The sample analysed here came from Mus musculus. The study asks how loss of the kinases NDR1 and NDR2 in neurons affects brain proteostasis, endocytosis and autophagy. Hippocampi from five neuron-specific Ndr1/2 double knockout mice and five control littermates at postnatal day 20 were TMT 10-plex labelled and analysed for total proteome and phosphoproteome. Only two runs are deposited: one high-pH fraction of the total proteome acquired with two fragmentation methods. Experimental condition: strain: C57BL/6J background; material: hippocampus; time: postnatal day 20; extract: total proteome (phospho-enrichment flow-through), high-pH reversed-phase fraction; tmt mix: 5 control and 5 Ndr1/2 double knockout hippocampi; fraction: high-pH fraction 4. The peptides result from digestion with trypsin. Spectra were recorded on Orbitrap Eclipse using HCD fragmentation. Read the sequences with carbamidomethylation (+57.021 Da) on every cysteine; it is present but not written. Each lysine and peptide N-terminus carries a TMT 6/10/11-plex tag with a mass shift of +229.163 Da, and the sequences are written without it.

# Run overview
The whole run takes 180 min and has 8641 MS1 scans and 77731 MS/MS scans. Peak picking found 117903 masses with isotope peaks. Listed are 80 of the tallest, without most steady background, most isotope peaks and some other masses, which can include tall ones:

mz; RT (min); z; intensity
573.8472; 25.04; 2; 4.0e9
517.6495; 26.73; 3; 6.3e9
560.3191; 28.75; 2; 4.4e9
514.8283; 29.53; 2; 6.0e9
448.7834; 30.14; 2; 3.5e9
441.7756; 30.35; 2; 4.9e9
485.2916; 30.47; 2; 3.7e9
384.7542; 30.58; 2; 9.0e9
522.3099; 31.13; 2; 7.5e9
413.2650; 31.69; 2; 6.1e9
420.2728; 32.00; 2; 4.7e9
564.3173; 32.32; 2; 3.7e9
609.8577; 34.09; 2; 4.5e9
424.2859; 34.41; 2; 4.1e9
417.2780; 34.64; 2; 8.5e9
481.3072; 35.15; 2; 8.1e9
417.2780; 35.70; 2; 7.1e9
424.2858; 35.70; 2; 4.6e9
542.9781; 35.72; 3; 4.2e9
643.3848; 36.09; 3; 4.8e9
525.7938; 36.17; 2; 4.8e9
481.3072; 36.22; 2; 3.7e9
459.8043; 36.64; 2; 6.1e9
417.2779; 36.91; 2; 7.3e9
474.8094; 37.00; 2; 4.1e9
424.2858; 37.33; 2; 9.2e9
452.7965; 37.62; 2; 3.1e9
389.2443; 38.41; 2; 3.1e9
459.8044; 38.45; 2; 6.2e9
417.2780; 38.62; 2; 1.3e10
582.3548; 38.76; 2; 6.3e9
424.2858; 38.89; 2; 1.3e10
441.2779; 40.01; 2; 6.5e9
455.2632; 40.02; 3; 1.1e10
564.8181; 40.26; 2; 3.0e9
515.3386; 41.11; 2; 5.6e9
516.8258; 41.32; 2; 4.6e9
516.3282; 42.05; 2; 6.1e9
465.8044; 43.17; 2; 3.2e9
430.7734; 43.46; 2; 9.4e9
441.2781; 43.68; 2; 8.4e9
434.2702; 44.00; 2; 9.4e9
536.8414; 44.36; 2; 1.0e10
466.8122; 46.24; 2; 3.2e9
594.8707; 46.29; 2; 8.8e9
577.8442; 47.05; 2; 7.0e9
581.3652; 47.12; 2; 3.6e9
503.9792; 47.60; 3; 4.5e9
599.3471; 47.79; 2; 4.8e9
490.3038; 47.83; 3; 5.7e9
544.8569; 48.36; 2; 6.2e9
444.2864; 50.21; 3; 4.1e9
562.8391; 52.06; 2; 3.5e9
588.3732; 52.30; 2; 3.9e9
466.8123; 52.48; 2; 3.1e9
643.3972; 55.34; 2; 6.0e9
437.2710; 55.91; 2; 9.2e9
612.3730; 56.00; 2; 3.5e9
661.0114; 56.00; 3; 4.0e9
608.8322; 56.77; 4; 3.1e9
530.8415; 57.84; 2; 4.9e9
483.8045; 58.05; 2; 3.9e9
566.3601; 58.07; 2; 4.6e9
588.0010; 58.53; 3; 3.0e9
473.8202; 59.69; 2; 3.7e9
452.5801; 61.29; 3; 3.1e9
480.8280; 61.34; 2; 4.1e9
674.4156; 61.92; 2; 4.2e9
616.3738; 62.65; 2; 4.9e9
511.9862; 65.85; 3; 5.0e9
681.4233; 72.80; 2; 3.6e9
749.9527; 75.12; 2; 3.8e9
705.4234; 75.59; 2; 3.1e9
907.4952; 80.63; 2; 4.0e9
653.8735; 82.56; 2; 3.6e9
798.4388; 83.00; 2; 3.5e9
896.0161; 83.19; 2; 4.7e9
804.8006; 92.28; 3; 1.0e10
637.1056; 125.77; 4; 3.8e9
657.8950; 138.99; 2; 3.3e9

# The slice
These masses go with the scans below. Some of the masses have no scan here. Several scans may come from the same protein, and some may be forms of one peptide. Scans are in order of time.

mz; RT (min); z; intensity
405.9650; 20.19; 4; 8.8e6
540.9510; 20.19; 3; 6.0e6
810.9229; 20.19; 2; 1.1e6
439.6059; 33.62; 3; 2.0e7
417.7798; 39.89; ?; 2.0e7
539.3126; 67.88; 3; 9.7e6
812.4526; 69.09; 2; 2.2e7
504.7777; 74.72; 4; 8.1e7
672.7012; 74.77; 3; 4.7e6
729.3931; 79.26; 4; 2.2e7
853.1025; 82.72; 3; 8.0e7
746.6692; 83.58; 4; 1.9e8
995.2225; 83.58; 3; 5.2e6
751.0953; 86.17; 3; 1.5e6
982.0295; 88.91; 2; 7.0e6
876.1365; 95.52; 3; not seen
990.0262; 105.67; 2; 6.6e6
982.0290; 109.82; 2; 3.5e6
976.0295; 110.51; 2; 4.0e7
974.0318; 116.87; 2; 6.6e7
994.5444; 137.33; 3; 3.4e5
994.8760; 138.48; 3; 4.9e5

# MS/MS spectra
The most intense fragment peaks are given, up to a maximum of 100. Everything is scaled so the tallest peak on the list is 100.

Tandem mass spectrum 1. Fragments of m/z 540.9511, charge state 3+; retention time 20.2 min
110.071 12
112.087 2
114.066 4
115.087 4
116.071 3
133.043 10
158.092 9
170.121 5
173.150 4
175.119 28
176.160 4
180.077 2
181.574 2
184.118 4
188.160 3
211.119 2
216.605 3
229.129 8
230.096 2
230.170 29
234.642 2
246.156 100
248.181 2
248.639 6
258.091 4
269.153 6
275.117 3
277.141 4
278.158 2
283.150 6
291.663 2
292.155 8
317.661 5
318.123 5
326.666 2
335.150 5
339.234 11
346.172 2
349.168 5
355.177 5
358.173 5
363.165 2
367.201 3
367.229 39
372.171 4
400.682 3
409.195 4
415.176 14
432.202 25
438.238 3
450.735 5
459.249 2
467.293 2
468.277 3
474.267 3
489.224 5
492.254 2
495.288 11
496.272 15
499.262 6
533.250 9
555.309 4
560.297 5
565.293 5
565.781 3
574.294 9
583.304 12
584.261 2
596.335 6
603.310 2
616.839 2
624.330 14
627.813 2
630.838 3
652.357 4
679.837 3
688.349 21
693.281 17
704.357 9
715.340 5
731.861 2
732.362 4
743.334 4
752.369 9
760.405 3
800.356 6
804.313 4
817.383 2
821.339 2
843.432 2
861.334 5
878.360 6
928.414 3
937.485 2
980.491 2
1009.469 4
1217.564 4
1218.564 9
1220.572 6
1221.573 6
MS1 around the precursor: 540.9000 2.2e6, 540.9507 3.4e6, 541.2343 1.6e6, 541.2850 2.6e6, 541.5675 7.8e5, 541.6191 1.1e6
Possible sequences: {"HQEHRTEIDAR": "99%"}
Source protein: Spectrin alpha chain, non-erythrocytic 1 (Sptan1, P16546)
Assigned peaks: {"175.119": "y1", "246.156": "y2", "474.267": "y4", "603.310": "y5", "704.357": "y6", "499.262": "y8++", "627.813": "y10++", "367.229": "b1", "184.118": "b1++", "495.288": "b2", "624.330": "b3", "459.249": "b5++", "574.294": "b7++", "630.838": "b8++", "688.349": "b9++", "158.092": "y1-NH3", "229.129": "y2-NH3", "843.432": "y7-NH3", "980.491": "y8-NH3", "450.735": "b5-NH3++", "565.293": "b7-H2O++", "565.781": "b7-NH3++", "679.837": "b9-NH3++", "339.234": "a1", "467.293": "a2", "596.335": "a3", "110.071": "H immonium", "112.087": "R-NH3 immonium", "230.170": "intact tag"}

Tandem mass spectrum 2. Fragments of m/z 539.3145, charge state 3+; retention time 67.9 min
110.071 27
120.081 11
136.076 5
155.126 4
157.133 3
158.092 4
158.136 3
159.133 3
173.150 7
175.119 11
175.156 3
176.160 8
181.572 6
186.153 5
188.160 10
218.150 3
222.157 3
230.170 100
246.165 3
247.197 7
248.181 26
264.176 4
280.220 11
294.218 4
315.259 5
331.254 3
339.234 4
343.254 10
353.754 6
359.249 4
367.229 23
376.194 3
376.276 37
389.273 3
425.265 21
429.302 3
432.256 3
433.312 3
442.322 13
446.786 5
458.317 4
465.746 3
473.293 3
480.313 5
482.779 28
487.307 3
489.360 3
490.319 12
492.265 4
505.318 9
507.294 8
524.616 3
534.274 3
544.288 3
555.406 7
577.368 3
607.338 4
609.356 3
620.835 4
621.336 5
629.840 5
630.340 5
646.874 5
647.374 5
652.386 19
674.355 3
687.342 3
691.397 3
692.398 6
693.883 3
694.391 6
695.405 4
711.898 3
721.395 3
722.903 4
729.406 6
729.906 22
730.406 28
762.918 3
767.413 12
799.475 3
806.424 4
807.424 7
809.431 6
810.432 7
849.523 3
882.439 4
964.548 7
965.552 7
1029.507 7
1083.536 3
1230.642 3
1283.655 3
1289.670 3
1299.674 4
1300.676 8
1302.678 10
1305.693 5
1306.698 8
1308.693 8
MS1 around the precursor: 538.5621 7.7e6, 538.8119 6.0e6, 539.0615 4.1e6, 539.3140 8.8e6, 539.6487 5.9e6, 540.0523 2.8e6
Possible sequences: {"KFDDFQ[+0.9840]K": "99%"}
Source protein: Spectrin alpha chain, non-erythrocytic 1 (Sptan1, P16546)
Assigned peaks: {"376.276": "y1", "505.318": "y2", "652.386": "y3", "767.413": "y4", "882.439": "y5", "1029.507": "y6", "294.218": "b1++", "849.523": "b3", "425.265": "b3++", "964.548": "b4", "482.779": "b4++", "620.835": "b6++", "359.249": "y1-NH3", "487.307": "y2-H2O", "120.081": "F immonium", "230.170": "intact tag", "621.336": "b6++ iso1", "965.552": "b4 iso1"}

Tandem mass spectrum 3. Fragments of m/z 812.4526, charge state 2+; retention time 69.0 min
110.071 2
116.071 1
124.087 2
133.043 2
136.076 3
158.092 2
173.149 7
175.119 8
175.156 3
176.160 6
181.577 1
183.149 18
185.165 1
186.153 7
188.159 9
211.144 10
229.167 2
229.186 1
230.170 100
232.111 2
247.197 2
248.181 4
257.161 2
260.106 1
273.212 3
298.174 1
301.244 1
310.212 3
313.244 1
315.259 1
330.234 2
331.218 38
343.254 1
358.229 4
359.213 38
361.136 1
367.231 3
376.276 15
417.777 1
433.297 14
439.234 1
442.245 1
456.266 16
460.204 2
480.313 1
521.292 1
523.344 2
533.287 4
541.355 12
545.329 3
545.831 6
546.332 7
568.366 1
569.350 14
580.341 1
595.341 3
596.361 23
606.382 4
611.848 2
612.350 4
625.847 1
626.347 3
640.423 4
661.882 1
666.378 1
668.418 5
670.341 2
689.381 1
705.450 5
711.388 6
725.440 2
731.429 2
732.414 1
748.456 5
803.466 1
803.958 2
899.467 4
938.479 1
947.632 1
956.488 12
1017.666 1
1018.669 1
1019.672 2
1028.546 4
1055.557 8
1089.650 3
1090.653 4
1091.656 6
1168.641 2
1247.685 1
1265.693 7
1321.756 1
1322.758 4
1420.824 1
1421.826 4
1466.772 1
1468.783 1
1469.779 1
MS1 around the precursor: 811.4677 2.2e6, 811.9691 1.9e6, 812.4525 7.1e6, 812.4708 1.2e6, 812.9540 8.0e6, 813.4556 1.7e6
Possible sequences: {"EPIVGSTDYGK": "99%"}
Source protein: Spectrin alpha chain, non-erythrocytic 1 (Sptan1, P16546)
Assigned peaks: {"376.276": "y1", "433.297": "y2", "596.361": "y3", "711.388": "y4", "899.467": "y6", "956.488": "y7", "1055.557": "y8", "1168.641": "y9", "1265.693": "y10", "359.213": "b1", "456.266": "b2", "569.350": "b3", "668.418": "b4", "725.440": "b5", "1028.546": "b8", "938.479": "y7-H2O", "1247.685": "y10-H2O", "331.218": "a1", "541.355": "a3", "640.423": "a4", "183.149": "PI-CO internal", "211.144": "PI internal", "310.212": "PIV internal", "361.136": "GSTD internal", "367.231": "PIVG internal", "136.076": "Y immonium", "230.170": "intact tag"}

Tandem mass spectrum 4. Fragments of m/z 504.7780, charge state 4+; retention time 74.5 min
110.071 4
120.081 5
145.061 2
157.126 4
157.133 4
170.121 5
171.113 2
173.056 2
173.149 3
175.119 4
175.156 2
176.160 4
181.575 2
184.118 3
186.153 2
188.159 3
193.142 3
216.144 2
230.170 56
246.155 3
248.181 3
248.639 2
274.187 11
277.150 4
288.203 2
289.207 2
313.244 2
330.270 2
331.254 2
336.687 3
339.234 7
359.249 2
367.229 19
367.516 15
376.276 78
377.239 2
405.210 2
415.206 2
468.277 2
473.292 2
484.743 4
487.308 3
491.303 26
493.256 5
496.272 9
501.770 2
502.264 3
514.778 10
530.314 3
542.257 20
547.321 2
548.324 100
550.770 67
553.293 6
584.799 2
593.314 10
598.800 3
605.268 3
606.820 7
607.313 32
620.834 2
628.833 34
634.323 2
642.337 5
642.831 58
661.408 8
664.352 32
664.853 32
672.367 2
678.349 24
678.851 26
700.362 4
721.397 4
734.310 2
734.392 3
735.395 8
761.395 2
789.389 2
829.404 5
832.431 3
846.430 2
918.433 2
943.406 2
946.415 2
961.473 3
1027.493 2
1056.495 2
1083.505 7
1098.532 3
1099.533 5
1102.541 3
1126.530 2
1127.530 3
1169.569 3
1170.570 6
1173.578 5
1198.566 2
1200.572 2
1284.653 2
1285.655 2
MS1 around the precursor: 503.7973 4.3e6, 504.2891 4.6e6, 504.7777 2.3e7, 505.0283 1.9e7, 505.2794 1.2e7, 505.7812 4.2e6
Possible sequences: {"HEGFERDLAALGDK": "99%"}
Source protein: Spectrin alpha chain, non-erythrocytic 1 (Sptan1, P16546)
Assigned peaks: {"376.276": "y1", "491.303": "y2", "246.155": "y2++", "548.324": "y3", "661.408": "y4", "367.229": "b1", "184.118": "b1++", "496.272": "b2", "248.639": "b2++", "553.293": "b3", "277.150": "b3++", "700.362": "b4", "829.404": "b5", "415.206": "b5++", "493.256": "b6++", "550.770": "b7++", "367.516": "b7+++", "607.313": "b8++", "405.210": "b8+++", "1284.653": "b9", "642.831": "b9++", "678.349": "b10++", "359.249": "y1-NH3", "473.292": "y2-H2O", "530.314": "y3-H2O", "484.743": "b6-NH3++", "1083.505": "b7-NH3", "542.257": "b7-NH3++", "598.800": "b8-NH3++", "634.323": "b9-NH3++", "339.234": "a1", "468.277": "a2", "672.367": "a4", "145.061": "GD-CO internal", "171.113": "LG internal", "173.056": "GD internal", "110.071": "H immonium", "120.081": "F immonium", "230.170": "intact tag", "678.851": "b10++ iso1", "1285.655": "b9 iso1"}

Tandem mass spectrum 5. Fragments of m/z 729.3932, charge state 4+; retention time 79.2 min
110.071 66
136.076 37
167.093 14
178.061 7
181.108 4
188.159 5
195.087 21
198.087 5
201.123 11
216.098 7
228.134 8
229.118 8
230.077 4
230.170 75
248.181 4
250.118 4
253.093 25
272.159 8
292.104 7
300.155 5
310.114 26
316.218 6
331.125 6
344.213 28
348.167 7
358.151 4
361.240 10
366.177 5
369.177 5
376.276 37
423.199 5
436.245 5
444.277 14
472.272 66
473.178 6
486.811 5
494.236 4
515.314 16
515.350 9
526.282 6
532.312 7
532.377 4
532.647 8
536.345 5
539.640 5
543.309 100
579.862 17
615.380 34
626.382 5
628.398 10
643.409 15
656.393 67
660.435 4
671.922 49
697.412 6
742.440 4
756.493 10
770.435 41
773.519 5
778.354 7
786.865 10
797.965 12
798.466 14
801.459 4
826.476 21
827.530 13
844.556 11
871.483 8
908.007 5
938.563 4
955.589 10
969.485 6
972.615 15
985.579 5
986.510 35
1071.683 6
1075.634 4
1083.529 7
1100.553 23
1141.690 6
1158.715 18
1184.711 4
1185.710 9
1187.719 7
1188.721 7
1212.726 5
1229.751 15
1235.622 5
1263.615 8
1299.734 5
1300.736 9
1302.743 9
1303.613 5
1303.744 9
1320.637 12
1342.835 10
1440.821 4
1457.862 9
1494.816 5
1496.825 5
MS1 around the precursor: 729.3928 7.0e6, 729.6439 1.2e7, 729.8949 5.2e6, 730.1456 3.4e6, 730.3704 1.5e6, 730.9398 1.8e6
Possible sequences: {"NQALNTDNYGHDLASVQALQRK": "99%"}
Source protein: Spectrin alpha chain, non-erythrocytic 1 (Sptan1, P16546)
Assigned peaks: {"376.276": "y1", "532.377": "y2", "660.435": "y3", "773.519": "y4", "844.556": "y5", "972.615": "y6", "486.811": "y6++", "1071.683": "y7", "536.345": "y7++", "1158.715": "y8", "579.862": "y8++", "1229.751": "y9", "615.380": "y9++", "1342.835": "y10", "671.922": "y10++", "1457.862": "y11", "797.965": "y12++", "532.312": "y12+++", "826.476": "y13++", "908.007": "y14++", "344.213": "b1", "472.272": "b2", "543.309": "b3", "656.393": "b4", "770.435": "b5", "871.483": "b6", "986.510": "b7", "1100.553": "b8", "1263.615": "b9", "1320.637": "b10", "786.865": "b12++", "515.350": "y2-NH3", "643.409": "y3-NH3", "756.493": "y4-NH3", "827.530": "y5-NH3", "955.589": "y6-NH3", "1141.690": "y8-NH3", "1212.726": "y9-NH3", "526.282": "b3-NH3", "969.485": "b7-NH3", "1083.529": "b8-NH3", "1303.613": "b10-NH3", "778.354": "b12-NH3++", "316.218": "a1", "444.277": "a2", "515.314": "a3", "628.398": "a4", "742.440": "a5", "1235.622": "a9", "167.093": "GH-CO internal", "195.087": "GH internal", "198.087": "NT-H2O internal", "201.123": "DL-CO internal", "216.098": "NT internal", "228.134": "LN internal", "229.118": "DL internal", "230.077": "DN internal", "253.093": "HD internal", "272.159": "LAS internal", "300.155": "DLA internal", "310.114": "GHD internal", "331.125": "NTD internal", "358.151": "YGH internal", "366.177": "HDL internal", "423.199": "GHDL internal", "473.178": "YGHD internal", "110.071": "H immonium", "136.076": "Y immonium", "230.170": "intact tag", "532.647": "y12+++ iso1", "798.466": "y12++ iso1"}

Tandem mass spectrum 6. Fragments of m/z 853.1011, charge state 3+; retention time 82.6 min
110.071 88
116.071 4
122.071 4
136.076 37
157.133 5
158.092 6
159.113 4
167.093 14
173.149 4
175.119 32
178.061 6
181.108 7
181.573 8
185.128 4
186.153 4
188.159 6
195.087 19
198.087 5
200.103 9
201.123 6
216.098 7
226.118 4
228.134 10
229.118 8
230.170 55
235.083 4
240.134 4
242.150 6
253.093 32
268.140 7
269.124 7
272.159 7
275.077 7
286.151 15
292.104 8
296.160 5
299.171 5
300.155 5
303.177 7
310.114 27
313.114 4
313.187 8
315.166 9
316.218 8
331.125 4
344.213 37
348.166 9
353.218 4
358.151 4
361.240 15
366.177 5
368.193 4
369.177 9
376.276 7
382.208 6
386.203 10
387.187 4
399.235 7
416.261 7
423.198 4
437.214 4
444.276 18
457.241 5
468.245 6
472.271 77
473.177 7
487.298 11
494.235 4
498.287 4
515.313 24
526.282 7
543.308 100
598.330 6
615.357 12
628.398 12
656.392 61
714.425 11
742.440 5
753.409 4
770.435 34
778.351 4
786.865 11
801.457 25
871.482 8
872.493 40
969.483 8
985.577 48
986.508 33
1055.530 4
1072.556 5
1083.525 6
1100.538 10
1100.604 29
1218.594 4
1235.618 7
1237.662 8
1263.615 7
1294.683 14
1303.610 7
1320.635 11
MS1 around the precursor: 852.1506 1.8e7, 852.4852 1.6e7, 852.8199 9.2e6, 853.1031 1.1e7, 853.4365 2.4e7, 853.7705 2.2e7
Against scan 5, this peptide measures about 357.26 Da lighter. Recurring here: that scan's b3, b4, b5, b6, b7, b9, b10 and b12++. Moved by the same mass: that scan's y2 to 175.119 (y1 here), y3 to 303.177 (y2 here), y4 to 416.261 (y3 here), y5 to 487.298 (y4 here), y6 to 615.357 (y5 here).
Possible sequences: {"NQALNTDNYGHDLASVQALQR": "99%"}
Source protein: Spectrin alpha chain, non-erythrocytic 1 (Sptan1, P16546)
Assigned peaks: {"175.119": "y1", "303.177": "y2", "416.261": "y3", "487.298": "y4", "615.357": "y5", "714.425": "y6", "801.457": "y7", "872.493": "y8", "985.577": "y9", "1100.604": "y10", "1237.662": "y11", "1294.683": "y12", "344.213": "b1", "472.271": "b2", "543.308": "b3", "656.392": "b4", "770.435": "b5", "871.482": "b6", "986.508": "b7", "1263.615": "b9", "1320.635": "b10", "786.865": "b12++", "158.092": "y1-NH3", "286.151": "y2-NH3", "399.235": "y3-NH3", "598.330": "y5-NH3", "526.282": "b3-NH3", "753.409": "b5-NH3", "969.483": "b7-NH3", "1083.525": "b8-NH3", "1303.610": "b10-NH3", "778.351": "b12-NH3++", "316.218": "a1", "444.276": "a2", "515.313": "a3", "628.398": "a4", "742.440": "a5", "1235.618": "a9", "157.133": "AL-CO internal", "167.093": "GH-CO internal", "185.128": "AL internal", "195.087": "GH internal", "198.087": "NT-H2O internal", "200.103": "QA internal", "201.123": "DL-CO internal", "216.098": "NT internal", "228.134": "LN internal", "229.118": "DL internal", "242.150": "LQ internal", "253.093": "HD internal", "272.159": "LAS internal", "299.171": "ALN internal", "300.155": "DLA internal", "310.114": "GHD internal", "313.114": "NTD-H2O internal", "313.187": "QAL internal", "315.166": "SVQ internal", "331.125": "NTD internal", "358.151": "YGH internal", "366.177": "HDL internal", "386.203": "ASVQ internal", "387.187": "DLAS internal", "423.198": "GHDL internal", "437.214": "HDLA internal", "473.177": "YGHD internal", "110.071": "H immonium", "136.076": "Y immonium", "230.170": "intact tag"}

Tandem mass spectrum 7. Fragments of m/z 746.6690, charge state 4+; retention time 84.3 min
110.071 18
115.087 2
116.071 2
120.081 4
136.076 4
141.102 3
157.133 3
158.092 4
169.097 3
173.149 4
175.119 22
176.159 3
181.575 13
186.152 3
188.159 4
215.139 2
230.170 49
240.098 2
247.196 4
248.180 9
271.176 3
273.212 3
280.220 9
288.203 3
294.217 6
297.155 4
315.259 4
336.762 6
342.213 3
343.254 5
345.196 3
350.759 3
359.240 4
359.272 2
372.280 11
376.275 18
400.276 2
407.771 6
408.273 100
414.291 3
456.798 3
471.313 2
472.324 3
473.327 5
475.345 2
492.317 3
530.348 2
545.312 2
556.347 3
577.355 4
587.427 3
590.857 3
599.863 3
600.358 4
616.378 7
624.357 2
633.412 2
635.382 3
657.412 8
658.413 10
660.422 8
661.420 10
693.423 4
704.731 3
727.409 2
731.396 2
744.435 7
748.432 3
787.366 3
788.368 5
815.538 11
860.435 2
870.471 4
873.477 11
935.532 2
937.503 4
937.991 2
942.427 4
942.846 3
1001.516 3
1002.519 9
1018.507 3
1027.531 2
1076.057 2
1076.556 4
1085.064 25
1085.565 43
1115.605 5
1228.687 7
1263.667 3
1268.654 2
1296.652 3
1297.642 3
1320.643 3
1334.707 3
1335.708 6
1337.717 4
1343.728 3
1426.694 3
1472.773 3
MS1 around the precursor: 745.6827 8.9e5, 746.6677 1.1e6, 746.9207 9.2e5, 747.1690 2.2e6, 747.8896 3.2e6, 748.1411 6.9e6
Possible sequences: {"KLDPAQSASRENLLEEQGSIALR": "99%"}
Source protein: Spectrin alpha chain, non-erythrocytic 1 (Sptan1, P16546)
Assigned peaks: {"175.119": "y1", "288.203": "y2", "359.240": "y3", "472.324": "y4", "616.378": "y6", "744.435": "y7", "873.477": "y8", "1002.519": "y9", "1115.605": "y10", "1228.687": "y11", "1085.064": "y20++", "587.427": "b1", "294.217": "b1++", "350.759": "b2++", "815.538": "b3", "408.273": "b3++", "456.798": "b4++", "492.317": "b5++", "556.347": "b6++", "599.863": "b7++", "635.382": "b8++", "158.092": "y1-NH3", "271.176": "y2-NH3", "342.213": "y3-NH3", "727.409": "y7-NH3", "1027.531": "y19-H2O++", "1076.057": "y20-H2O++", "1076.556": "y20-NH3++", "590.857": "b7-H2O++", "748.432": "b10-NH3++", "141.102": "PA-CO internal", "169.097": "PA internal", "297.155": "PAQ internal", "230.170": "intact tag", "1085.565": "y20++ iso1"}
Probably mixed in: LQEMESAVK (2+), giving y1 376.275, b2 471.313, y2 475.345, b3 600.358, y4 633.412, b4 731.396, b5 860.435, b7 1018.507

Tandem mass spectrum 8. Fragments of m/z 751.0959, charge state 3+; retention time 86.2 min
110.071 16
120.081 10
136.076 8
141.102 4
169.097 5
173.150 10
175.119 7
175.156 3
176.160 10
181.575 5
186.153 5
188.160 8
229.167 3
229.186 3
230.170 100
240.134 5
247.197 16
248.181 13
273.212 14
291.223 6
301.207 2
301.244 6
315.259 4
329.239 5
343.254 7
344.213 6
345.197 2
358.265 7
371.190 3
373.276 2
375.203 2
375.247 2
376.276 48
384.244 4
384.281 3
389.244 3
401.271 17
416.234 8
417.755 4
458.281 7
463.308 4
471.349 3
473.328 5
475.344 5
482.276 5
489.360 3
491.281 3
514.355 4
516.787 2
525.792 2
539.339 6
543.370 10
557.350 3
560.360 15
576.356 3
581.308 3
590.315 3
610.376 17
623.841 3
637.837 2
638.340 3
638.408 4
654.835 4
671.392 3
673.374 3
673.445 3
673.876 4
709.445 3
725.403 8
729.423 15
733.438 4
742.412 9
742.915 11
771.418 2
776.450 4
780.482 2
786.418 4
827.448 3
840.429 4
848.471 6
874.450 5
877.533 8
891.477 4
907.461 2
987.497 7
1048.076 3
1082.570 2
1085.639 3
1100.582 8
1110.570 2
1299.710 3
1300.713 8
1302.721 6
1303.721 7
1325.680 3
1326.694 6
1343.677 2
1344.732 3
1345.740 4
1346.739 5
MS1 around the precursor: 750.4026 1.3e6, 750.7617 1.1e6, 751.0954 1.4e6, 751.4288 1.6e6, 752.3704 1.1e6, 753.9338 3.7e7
Possible sequences: {"VEVNDRQGFVPAAYVK with an M+1 precursor": "99%"}
Source protein: Spectrin alpha chain, non-erythrocytic 1 (Sptan1, P16546)
Assigned peaks: {"376.276": "y1", "475.344": "y2", "638.408": "y3", "709.445": "y4", "780.482": "y5", "877.533": "y6", "329.239": "b1", "458.281": "b2", "557.350": "b3", "671.392": "b4", "786.418": "b5", "637.837": "b9++", "771.418": "b12++", "358.265": "y1-H2O", "539.339": "b3-H2O", "1110.570": "b8-NH3", "301.244": "a1", "120.081": "F immonium", "136.076": "Y immonium", "230.170": "intact tag", "638.340": "b9++ iso1"}

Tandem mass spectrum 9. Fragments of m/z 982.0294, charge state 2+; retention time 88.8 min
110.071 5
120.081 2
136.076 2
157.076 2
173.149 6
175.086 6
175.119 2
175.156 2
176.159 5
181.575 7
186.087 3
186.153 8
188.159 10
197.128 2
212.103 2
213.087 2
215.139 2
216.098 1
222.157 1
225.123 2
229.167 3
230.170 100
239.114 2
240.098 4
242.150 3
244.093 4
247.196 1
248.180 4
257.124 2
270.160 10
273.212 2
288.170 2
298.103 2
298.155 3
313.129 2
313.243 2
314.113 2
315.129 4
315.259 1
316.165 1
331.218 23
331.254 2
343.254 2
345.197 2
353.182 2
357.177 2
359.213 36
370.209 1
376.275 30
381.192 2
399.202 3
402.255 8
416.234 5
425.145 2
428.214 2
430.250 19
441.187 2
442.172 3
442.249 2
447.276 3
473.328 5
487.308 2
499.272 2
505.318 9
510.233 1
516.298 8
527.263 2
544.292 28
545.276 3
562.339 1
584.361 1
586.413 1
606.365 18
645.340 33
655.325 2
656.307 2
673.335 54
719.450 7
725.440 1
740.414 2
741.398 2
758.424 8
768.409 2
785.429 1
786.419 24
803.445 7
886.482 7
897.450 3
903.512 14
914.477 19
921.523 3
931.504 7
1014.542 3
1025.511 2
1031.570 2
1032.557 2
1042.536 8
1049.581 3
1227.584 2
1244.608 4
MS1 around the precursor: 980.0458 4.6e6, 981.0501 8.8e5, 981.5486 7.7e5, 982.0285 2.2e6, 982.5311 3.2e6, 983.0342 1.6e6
Possible sequences: {"EANELQQW[+15.9949]ITEK": "90%"}
Source protein: Spectrin alpha chain, non-erythrocytic 1 (Sptan1, P16546)
Assigned peaks: {"376.275": "y1", "505.318": "y2", "606.365": "y3", "719.450": "y4", "921.523": "y5", "1049.581": "y6", "359.213": "b1", "430.250": "b2", "544.292": "b3", "673.335": "b4", "786.419": "b5", "914.477": "b6", "1042.536": "b7", "1244.608": "b8", "487.308": "y2-H2O", "903.512": "y5-H2O", "1031.570": "y6-H2O", "1032.557": "y6-NH3", "527.263": "b3-NH3", "655.325": "b4-H2O", "656.307": "b4-NH3", "768.409": "b5-H2O", "897.450": "b6-NH3", "1025.511": "b7-NH3", "1227.584": "b8-NH3", "331.218": "a1", "402.255": "a2", "516.298": "a3", "645.340": "a4", "758.424": "a5", "886.482": "a6", "1014.542": "a7", "186.087": "AN internal", "197.128": "IT-H2O internal", "215.139": "IT internal", "216.098": "NE-CO internal", "242.150": "LQ internal", "244.093": "NE internal", "257.124": "QQ internal", "288.170": "W[+15.9949]I-CO internal", "315.129": "ANE internal", "316.165": "W[+15.9949]I internal", "357.177": "NEL internal", "370.209": "LQQ internal", "428.214": "ANEL internal", "230.170": "intact tag"}

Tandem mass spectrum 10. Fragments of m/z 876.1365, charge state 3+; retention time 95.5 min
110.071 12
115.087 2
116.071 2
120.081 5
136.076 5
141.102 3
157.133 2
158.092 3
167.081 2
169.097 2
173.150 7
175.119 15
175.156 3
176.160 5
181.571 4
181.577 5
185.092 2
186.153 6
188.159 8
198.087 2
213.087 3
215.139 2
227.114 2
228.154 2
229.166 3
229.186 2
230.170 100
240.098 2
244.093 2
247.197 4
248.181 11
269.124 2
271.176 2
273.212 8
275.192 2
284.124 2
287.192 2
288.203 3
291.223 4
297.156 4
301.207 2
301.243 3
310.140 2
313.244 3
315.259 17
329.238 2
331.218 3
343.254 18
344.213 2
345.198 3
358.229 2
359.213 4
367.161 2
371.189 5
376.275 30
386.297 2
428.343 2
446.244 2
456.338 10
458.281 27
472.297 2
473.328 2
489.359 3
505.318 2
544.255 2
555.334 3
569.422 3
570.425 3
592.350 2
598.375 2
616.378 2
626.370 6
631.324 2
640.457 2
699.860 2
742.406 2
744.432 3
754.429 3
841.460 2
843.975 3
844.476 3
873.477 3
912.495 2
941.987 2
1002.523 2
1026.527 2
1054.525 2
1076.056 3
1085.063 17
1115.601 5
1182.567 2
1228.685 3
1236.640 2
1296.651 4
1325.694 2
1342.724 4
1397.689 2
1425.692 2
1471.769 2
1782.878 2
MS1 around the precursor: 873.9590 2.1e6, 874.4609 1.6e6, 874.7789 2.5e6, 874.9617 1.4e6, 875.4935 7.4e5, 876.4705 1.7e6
Relative to scan 7, the neutral mass is about 357.26 Da lighter. Recurring here: that scan's y2, y6, y7, y8, y9, y10, y11 and y20++. Moved by the same mass: scan 7's b3 to 458.281 (b2 here).
Possible sequences: {"LDPAQSASRENLLEEQGSIALR": "99%"}
Source protein: Spectrin alpha chain, non-erythrocytic 1 (Sptan1, P16546)
Assigned peaks: {"175.119": "y1", "288.203": "y2", "616.378": "y6", "744.432": "y7", "873.477": "y8", "1002.523": "y9", "1115.601": "y10", "1228.685": "y11", "1342.724": "y12", "1471.769": "y13", "1085.063": "y20++", "343.254": "b1", "458.281": "b2", "555.334": "b3", "626.370": "b4", "754.429": "b5", "841.460": "b6", "912.495": "b7", "699.860": "b11++", "941.987": "b15++", "158.092": "y1-NH3", "271.176": "y2-NH3", "228.154": "y4-NH3++", "1325.694": "y12-NH3", "1076.056": "y20-H2O++", "315.259": "a1", "598.375": "a4", "284.124": "DPA internal", "297.156": "PAQ internal", "230.170": "intact tag"}

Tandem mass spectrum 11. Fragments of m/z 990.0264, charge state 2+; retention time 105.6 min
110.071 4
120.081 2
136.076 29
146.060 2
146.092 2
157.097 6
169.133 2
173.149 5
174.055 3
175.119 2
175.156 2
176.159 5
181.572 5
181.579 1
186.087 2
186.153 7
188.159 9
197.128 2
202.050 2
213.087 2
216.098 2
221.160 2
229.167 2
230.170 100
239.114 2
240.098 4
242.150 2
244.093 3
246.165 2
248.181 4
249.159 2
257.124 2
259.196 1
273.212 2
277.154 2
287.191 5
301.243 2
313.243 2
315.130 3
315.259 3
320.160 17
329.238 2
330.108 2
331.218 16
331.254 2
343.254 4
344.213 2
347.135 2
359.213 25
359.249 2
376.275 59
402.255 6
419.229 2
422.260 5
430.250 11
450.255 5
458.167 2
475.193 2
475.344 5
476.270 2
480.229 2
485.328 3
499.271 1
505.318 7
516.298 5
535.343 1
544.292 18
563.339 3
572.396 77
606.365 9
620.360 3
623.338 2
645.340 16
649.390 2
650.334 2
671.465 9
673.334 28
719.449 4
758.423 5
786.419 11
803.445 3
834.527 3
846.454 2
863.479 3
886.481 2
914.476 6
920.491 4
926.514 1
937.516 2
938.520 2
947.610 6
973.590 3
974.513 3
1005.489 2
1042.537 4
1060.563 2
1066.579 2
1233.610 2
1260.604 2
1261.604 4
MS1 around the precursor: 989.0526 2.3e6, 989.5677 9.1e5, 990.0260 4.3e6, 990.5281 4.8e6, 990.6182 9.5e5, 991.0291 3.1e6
Against scan 9, this peptide measures about 15.99 Da heavier. The peaks in common include that scan's b4, b5, b6, b7, y1, y2, y3 and y4. Moved by the same mass: that scan's b8 to 1260.604, y5 to 937.516.
Possible sequences: {"EANELQQW[+31.9898]ITEK": "90%"}
Source protein: Spectrin alpha chain, non-erythrocytic 1 (Sptan1, P16546)
Assigned peaks: {"376.275": "y1", "505.318": "y2", "606.365": "y3", "719.449": "y4", "937.516": "y5", "359.213": "b1", "430.250": "b2", "544.292": "b3", "673.334": "b4", "786.419": "b5", "914.476": "b6", "1042.537": "b7", "1260.604": "b8", "359.249": "y1-NH3", "920.491": "y5-NH3", "331.218": "a1", "402.255": "a2", "516.298": "a3", "645.340": "a4", "758.423": "a5", "886.481": "a6", "315.130": "ANE internal", "475.193": "QQW[+31.9898] internal", "230.170": "intact tag"}

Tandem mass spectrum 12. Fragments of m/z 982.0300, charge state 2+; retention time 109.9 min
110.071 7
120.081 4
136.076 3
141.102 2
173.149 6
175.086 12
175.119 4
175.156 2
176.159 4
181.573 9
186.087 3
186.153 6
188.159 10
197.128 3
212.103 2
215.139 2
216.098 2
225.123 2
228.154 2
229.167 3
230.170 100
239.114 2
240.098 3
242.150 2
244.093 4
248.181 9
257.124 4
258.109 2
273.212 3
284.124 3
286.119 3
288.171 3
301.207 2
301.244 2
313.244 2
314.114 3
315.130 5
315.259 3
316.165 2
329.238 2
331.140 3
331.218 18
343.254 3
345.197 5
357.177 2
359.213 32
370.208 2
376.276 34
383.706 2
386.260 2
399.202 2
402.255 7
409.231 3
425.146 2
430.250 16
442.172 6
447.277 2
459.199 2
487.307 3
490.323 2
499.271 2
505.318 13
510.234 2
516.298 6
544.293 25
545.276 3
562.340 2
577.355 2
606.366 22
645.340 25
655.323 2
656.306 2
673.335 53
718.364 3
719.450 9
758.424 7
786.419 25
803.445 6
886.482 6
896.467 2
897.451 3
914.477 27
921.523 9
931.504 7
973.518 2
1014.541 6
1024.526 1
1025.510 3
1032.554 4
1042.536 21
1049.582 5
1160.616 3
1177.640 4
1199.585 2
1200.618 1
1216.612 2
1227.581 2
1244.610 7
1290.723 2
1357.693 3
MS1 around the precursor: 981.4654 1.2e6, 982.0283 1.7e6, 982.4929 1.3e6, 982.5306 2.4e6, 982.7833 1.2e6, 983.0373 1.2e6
Same precursor as scan 9, but 21 min later. Recurring here: that scan's b7, b8, y1, y2, y3, y4, y5 and y6.
Possible sequences: {"EANELQQW[+15.9949]ITEK": "90%"}
Source protein: Spectrin alpha chain, non-erythrocytic 1 (Sptan1, P16546)
Assigned peaks: {"376.276": "y1", "505.318": "y2", "606.366": "y3", "719.450": "y4", "921.523": "y5", "1049.582": "y6", "1177.640": "y7", "1290.723": "y8", "359.213": "b1", "430.250": "b2", "544.293": "b3", "673.335": "b4", "786.419": "b5", "914.477": "b6", "1042.536": "b7", "1244.610": "b8", "1357.693": "b9", "487.307": "y2-H2O", "1032.554": "y6-NH3", "1160.616": "y7-NH3", "655.323": "b4-H2O", "656.306": "b4-NH3", "896.467": "b6-H2O", "897.451": "b6-NH3", "1024.526": "b7-H2O", "1025.510": "b7-NH3", "1227.581": "b8-NH3", "331.218": "a1", "402.255": "a2", "516.298": "a3", "645.340": "a4", "758.424": "a5", "886.482": "a6", "1014.541": "a7", "1216.612": "a8", "973.518": "parent-NH3++", "186.087": "AN internal", "197.128": "IT-H2O internal", "215.139": "IT internal", "216.098": "NE-CO internal", "242.150": "LQ internal", "244.093": "NE internal", "257.124": "QQ internal", "288.171": "W[+15.9949]I-CO internal", "315.130": "ANE internal", "316.165": "W[+15.9949]I internal", "331.140": "QW[+15.9949] internal", "357.177": "NEL internal", "370.208": "LQQ internal", "459.199": "QQW[+15.9949] internal", "230.170": "intact tag"}

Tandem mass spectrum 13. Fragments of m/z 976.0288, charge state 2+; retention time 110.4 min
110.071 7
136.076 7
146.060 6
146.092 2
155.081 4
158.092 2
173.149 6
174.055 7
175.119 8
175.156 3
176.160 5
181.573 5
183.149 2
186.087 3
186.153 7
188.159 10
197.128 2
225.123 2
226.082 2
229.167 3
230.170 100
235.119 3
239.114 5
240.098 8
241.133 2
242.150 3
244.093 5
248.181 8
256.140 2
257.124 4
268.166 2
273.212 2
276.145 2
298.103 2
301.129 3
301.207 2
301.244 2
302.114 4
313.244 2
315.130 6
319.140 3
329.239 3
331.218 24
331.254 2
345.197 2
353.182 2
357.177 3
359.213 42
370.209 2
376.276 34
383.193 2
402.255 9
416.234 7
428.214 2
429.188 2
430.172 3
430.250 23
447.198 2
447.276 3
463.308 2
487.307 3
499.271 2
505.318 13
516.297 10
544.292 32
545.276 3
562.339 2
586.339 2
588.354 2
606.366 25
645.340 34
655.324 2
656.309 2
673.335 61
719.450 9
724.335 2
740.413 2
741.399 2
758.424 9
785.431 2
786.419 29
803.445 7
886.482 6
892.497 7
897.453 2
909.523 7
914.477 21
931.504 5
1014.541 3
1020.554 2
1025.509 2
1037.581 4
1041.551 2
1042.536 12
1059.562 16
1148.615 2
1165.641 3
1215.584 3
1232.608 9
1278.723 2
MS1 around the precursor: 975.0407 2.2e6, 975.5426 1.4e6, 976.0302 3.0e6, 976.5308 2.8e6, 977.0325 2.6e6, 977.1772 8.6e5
Against scan 9, the neutral mass is about 12.00 Da lighter. Recurring here: scan 9's b4, b5, b6, b7, y1, y2, y3 and y4. Shifted by that mass: scan 9's b8 to 1232.608, y5 to 909.523, y6 to 1037.581.
Possible sequences: {"EANELQQW[+3.9949]ITEK": "90%"}
Source protein: Spectrin alpha chain, non-erythrocytic 1 (Sptan1, P16546)
Assigned peaks: {"376.276": "y1", "505.318": "y2", "606.366": "y3", "719.450": "y4", "909.523": "y5", "1037.581": "y6", "1165.641": "y7", "1278.723": "y8", "359.213": "b1", "430.250": "b2", "544.292": "b3", "673.335": "b4", "786.419": "b5", "914.477": "b6", "1042.536": "b7", "1232.608": "b8", "487.307": "y2-H2O", "588.354": "y3-H2O", "892.497": "y5-NH3", "1020.554": "y6-NH3", "1148.615": "y7-NH3", "655.324": "b4-H2O", "656.309": "b4-NH3", "897.453": "b6-NH3", "1025.509": "b7-NH3", "1215.584": "b8-NH3", "331.218": "a1", "402.255": "a2", "516.297": "a3", "645.340": "a4", "758.424": "a5", "886.482": "a6", "1014.541": "a7", "158.092": "AN-CO internal", "186.087": "AN internal", "226.082": "NE-H2O internal", "242.150": "LQ internal", "244.093": "NE internal", "257.124": "QQ internal", "315.130": "ANE internal", "319.140": "QW[+3.9949] internal", "357.177": "NEL internal", "370.209": "LQQ internal", "428.214": "ANEL internal", "447.198": "QQW[+3.9949] internal", "230.170": "intact tag"}

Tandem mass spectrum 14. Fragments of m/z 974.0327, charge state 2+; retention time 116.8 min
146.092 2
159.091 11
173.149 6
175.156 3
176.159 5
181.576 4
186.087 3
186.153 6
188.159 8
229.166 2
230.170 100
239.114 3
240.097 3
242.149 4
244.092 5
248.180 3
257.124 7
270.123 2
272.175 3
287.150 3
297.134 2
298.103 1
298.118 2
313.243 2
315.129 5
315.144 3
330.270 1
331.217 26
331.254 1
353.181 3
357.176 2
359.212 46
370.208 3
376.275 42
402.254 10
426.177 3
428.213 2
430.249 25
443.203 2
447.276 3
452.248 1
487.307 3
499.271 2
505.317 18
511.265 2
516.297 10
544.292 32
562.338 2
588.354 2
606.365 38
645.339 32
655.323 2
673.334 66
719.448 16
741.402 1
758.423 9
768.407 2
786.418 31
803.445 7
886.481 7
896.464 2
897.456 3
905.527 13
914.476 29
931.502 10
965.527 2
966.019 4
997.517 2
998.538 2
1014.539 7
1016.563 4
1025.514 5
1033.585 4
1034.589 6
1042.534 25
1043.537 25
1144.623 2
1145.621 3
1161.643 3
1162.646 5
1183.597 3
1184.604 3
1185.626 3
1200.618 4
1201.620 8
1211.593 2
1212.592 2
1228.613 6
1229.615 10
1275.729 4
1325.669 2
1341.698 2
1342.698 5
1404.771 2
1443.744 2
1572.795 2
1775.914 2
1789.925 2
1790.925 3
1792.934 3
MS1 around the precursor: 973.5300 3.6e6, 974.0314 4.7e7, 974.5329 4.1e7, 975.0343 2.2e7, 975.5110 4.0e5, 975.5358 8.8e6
Relative to scan 13, this peptide measures about 3.99 Da lighter. The peaks in common include that scan's b4, b5, b6, b7, y1, y2, y3 and y4. Moved by the same mass: scan 13's b8 to 1228.613, y5 to 905.527, y6 to 1033.585, y7 to 1161.643.
Possible sequences: {"EANELQQWITEK": "99%"}
Source protein: Spectrin alpha chain, non-erythrocytic 1 (Sptan1, P16546)
Assigned peaks: {"376.275": "y1", "505.317": "y2", "606.365": "y3", "719.448": "y4", "905.527": "y5", "1033.585": "y6", "1161.643": "y7", "359.212": "b1", "430.249": "b2", "544.292": "b3", "673.334": "b4", "786.418": "b5", "914.476": "b6", "1042.534": "b7", "1228.613": "b8", "1341.698": "b9", "487.307": "y2-H2O", "588.354": "y3-H2O", "1016.563": "y6-NH3", "1144.623": "y7-NH3", "655.323": "b4-H2O", "768.407": "b5-H2O", "896.464": "b6-H2O", "897.456": "b6-NH3", "1025.514": "b7-NH3", "1211.593": "b8-NH3", "331.217": "a1", "402.254": "a2", "516.297": "a3", "645.339": "a4", "758.423": "a5", "886.481": "a6", "1014.539": "a7", "1200.618": "a8", "965.527": "parent-NH3++", "186.087": "AN internal", "242.149": "LQ internal", "244.092": "NE internal", "257.124": "QQ internal", "287.150": "QW-CO internal", "315.129": "ANE internal", "315.144": "QW internal", "357.176": "NEL internal", "370.208": "LQQ internal", "428.213": "ANEL internal", "443.203": "QQW internal", "159.091": "W immonium", "230.170": "intact tag", "1043.537": "b7 iso1", "1145.621": "y7-NH3 iso1", "1212.592": "b8-NH3 iso1"}

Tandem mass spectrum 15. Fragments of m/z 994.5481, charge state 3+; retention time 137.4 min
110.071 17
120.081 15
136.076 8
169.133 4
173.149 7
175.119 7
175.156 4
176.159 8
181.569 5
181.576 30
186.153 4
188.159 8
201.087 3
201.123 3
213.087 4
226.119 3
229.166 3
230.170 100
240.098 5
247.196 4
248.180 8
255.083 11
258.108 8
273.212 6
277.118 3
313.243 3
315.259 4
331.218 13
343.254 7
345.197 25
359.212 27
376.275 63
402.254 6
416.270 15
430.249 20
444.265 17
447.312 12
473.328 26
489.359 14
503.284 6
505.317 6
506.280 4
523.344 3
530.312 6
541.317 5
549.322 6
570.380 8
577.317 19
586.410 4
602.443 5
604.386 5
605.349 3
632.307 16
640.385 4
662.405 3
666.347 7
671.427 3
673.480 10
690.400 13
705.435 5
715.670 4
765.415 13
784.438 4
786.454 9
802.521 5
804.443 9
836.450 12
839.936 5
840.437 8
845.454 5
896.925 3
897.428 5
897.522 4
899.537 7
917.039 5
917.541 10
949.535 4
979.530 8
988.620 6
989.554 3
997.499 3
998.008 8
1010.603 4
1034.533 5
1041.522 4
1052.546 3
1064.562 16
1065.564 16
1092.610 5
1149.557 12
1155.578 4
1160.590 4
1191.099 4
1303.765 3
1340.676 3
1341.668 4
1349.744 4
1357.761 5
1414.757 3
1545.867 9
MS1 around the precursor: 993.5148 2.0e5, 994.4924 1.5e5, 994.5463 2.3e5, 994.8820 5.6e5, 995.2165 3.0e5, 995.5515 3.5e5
Possible sequences: {"EAFLNTEDKGDSLDSVEALIK": "99%"}
Source protein: Spectrin alpha chain, non-erythrocytic 1 (Sptan1, P16546)
Assigned peaks: {"376.275": "y1", "489.359": "y2", "602.443": "y3", "673.480": "y4", "802.521": "y5", "988.620": "y7", "1303.765": "y10", "917.039": "y13++", "359.212": "b1", "430.249": "b2", "577.317": "b3", "690.400": "b4", "804.443": "b5", "1034.533": "b7", "1149.557": "b8", "839.936": "b11++", "997.499": "b14++", "331.218": "a1", "402.254": "a2", "549.322": "a3", "662.405": "a4", "530.312": "DKG internal", "120.081": "F immonium", "230.170": "intact tag", "840.437": "b11++ iso1", "917.541": "y13++ iso1"}

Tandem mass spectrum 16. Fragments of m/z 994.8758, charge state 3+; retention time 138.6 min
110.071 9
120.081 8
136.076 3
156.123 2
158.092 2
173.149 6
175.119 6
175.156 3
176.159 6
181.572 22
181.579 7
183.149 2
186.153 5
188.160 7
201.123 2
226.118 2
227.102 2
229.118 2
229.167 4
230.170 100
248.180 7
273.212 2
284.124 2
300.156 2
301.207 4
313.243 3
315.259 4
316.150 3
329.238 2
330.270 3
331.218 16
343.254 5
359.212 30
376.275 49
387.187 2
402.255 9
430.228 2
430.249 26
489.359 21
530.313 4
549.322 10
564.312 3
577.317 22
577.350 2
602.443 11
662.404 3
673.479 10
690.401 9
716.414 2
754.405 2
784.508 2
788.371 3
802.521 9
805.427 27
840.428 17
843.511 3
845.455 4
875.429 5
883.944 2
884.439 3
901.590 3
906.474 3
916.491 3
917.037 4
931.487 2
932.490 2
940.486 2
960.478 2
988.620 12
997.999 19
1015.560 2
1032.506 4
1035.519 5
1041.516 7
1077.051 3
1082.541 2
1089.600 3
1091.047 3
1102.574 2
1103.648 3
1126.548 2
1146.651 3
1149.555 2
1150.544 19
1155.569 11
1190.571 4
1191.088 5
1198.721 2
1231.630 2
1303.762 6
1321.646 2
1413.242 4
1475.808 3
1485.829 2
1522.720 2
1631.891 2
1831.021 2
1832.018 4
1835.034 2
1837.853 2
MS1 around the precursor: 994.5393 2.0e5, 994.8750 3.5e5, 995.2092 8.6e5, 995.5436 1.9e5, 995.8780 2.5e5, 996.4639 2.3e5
Relative to scan 15, this peptide measures about 0.98 Da heavier. The peaks in common include that scan's y1, y2, y3, y4, y5, y7, y10 and y13++. Moved by the same mass, divided by the ion's charge: that scan's b5 to 805.427, b7 to 1035.519, b8 to 1150.544, b11++ to 840.428, b14++ to 997.999.
Possible sequences: {"EAFLN[+0.9840]TEDKGDSLDSVEALIK": "99%"}
Source protein: Spectrin alpha chain, non-erythrocytic 1 (Sptan1, P16546)
Assigned peaks: {"376.275": "y1", "489.359": "y2", "602.443": "y3", "673.479": "y4", "802.521": "y5", "901.590": "y6", "988.620": "y7", "1103.648": "y8", "1303.762": "y10", "1475.808": "y12", "917.037": "y13++", "1089.600": "y16++", "359.212": "b1", "430.249": "b2", "577.317": "b3", "690.401": "b4", "805.427": "b5", "906.474": "b6", "1035.519": "b7", "1150.544": "b8", "754.405": "b9++", "840.428": "b11++", "883.944": "b12++", "940.486": "b13++", "997.999": "b14++", "1041.516": "b15++", "1091.047": "b16++", "1155.569": "b17++", "1191.088": "b18++", "784.508": "y5-H2O", "1198.721": "y9-H2O", "875.429": "b12-NH3++", "931.487": "b13-H2O++", "1032.506": "b15-H2O++", "1082.541": "b16-NH3++", "331.218": "a1", "402.255": "a2", "549.322": "a3", "662.404": "a4", "201.123": "SL internal", "229.118": "LN[+0.9840] internal", "300.156": "VEA internal", "316.150": "DSL internal", "387.187": "SVEA internal", "530.313": "DKG internal", "120.081": "F immonium", "230.170": "intact tag", "884.439": "b12++ iso1"}

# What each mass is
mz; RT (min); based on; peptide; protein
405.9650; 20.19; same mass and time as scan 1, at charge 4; HQEHRTEIDAR; Sptan1
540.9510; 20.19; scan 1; HQEHRTEIDAR; Sptan1
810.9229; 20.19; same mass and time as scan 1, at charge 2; HQEHRTEIDAR; Sptan1
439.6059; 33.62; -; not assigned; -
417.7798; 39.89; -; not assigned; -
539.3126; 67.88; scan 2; KFDDFQ[+0.9840]K; Sptan1
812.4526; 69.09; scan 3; EPIVGSTDYGK; Sptan1
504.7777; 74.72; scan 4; HEGFERDLAALGDK; Sptan1
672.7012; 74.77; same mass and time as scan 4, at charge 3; HEGFERDLAALGDK; Sptan1
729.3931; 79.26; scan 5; NQALNTDNYGHDLASVQALQRK; Sptan1
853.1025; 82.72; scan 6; NQALNTDNYGHDLASVQALQR; Sptan1
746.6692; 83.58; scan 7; KLDPAQSASRENLLEEQGSIALR; Sptan1
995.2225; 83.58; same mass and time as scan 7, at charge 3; KLDPAQSASRENLLEEQGSIALR; Sptan1
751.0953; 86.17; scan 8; VEVNDRQGFVPAAYVK with an M+1 precursor; Sptan1
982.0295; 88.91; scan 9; EANELQQW[+15.9949]ITEK; Sptan1
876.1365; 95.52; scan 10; LDPAQSASRENLLEEQGSIALR; Sptan1
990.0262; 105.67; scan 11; EANELQQW[+31.9898]ITEK; Sptan1
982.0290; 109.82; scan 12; EANELQQW[+15.9949]ITEK; Sptan1
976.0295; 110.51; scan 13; EANELQQW[+3.9949]ITEK; Sptan1
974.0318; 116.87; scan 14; EANELQQWITEK; Sptan1
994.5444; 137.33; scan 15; EAFLNTEDKGDSLDSVEALIK; Sptan1
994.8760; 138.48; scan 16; EAFLN[+0.9840]TEDKGDSLDSVEALIK; Sptan1

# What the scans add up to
- Scans 1, 2, 3, 4, 5, 6, 7, 8, 9, 10, 11, 12, 13, 14, 15 and 16: 11 peptides of Spectrin alpha chain, non-erythrocytic 1 (Sptan1, P16546). These scans cover residues 910-920, 1007-1045, 1099-1110, 1132-1138, 1253-1288, 1381-1391 and 1465-1485 of its 2472 residues.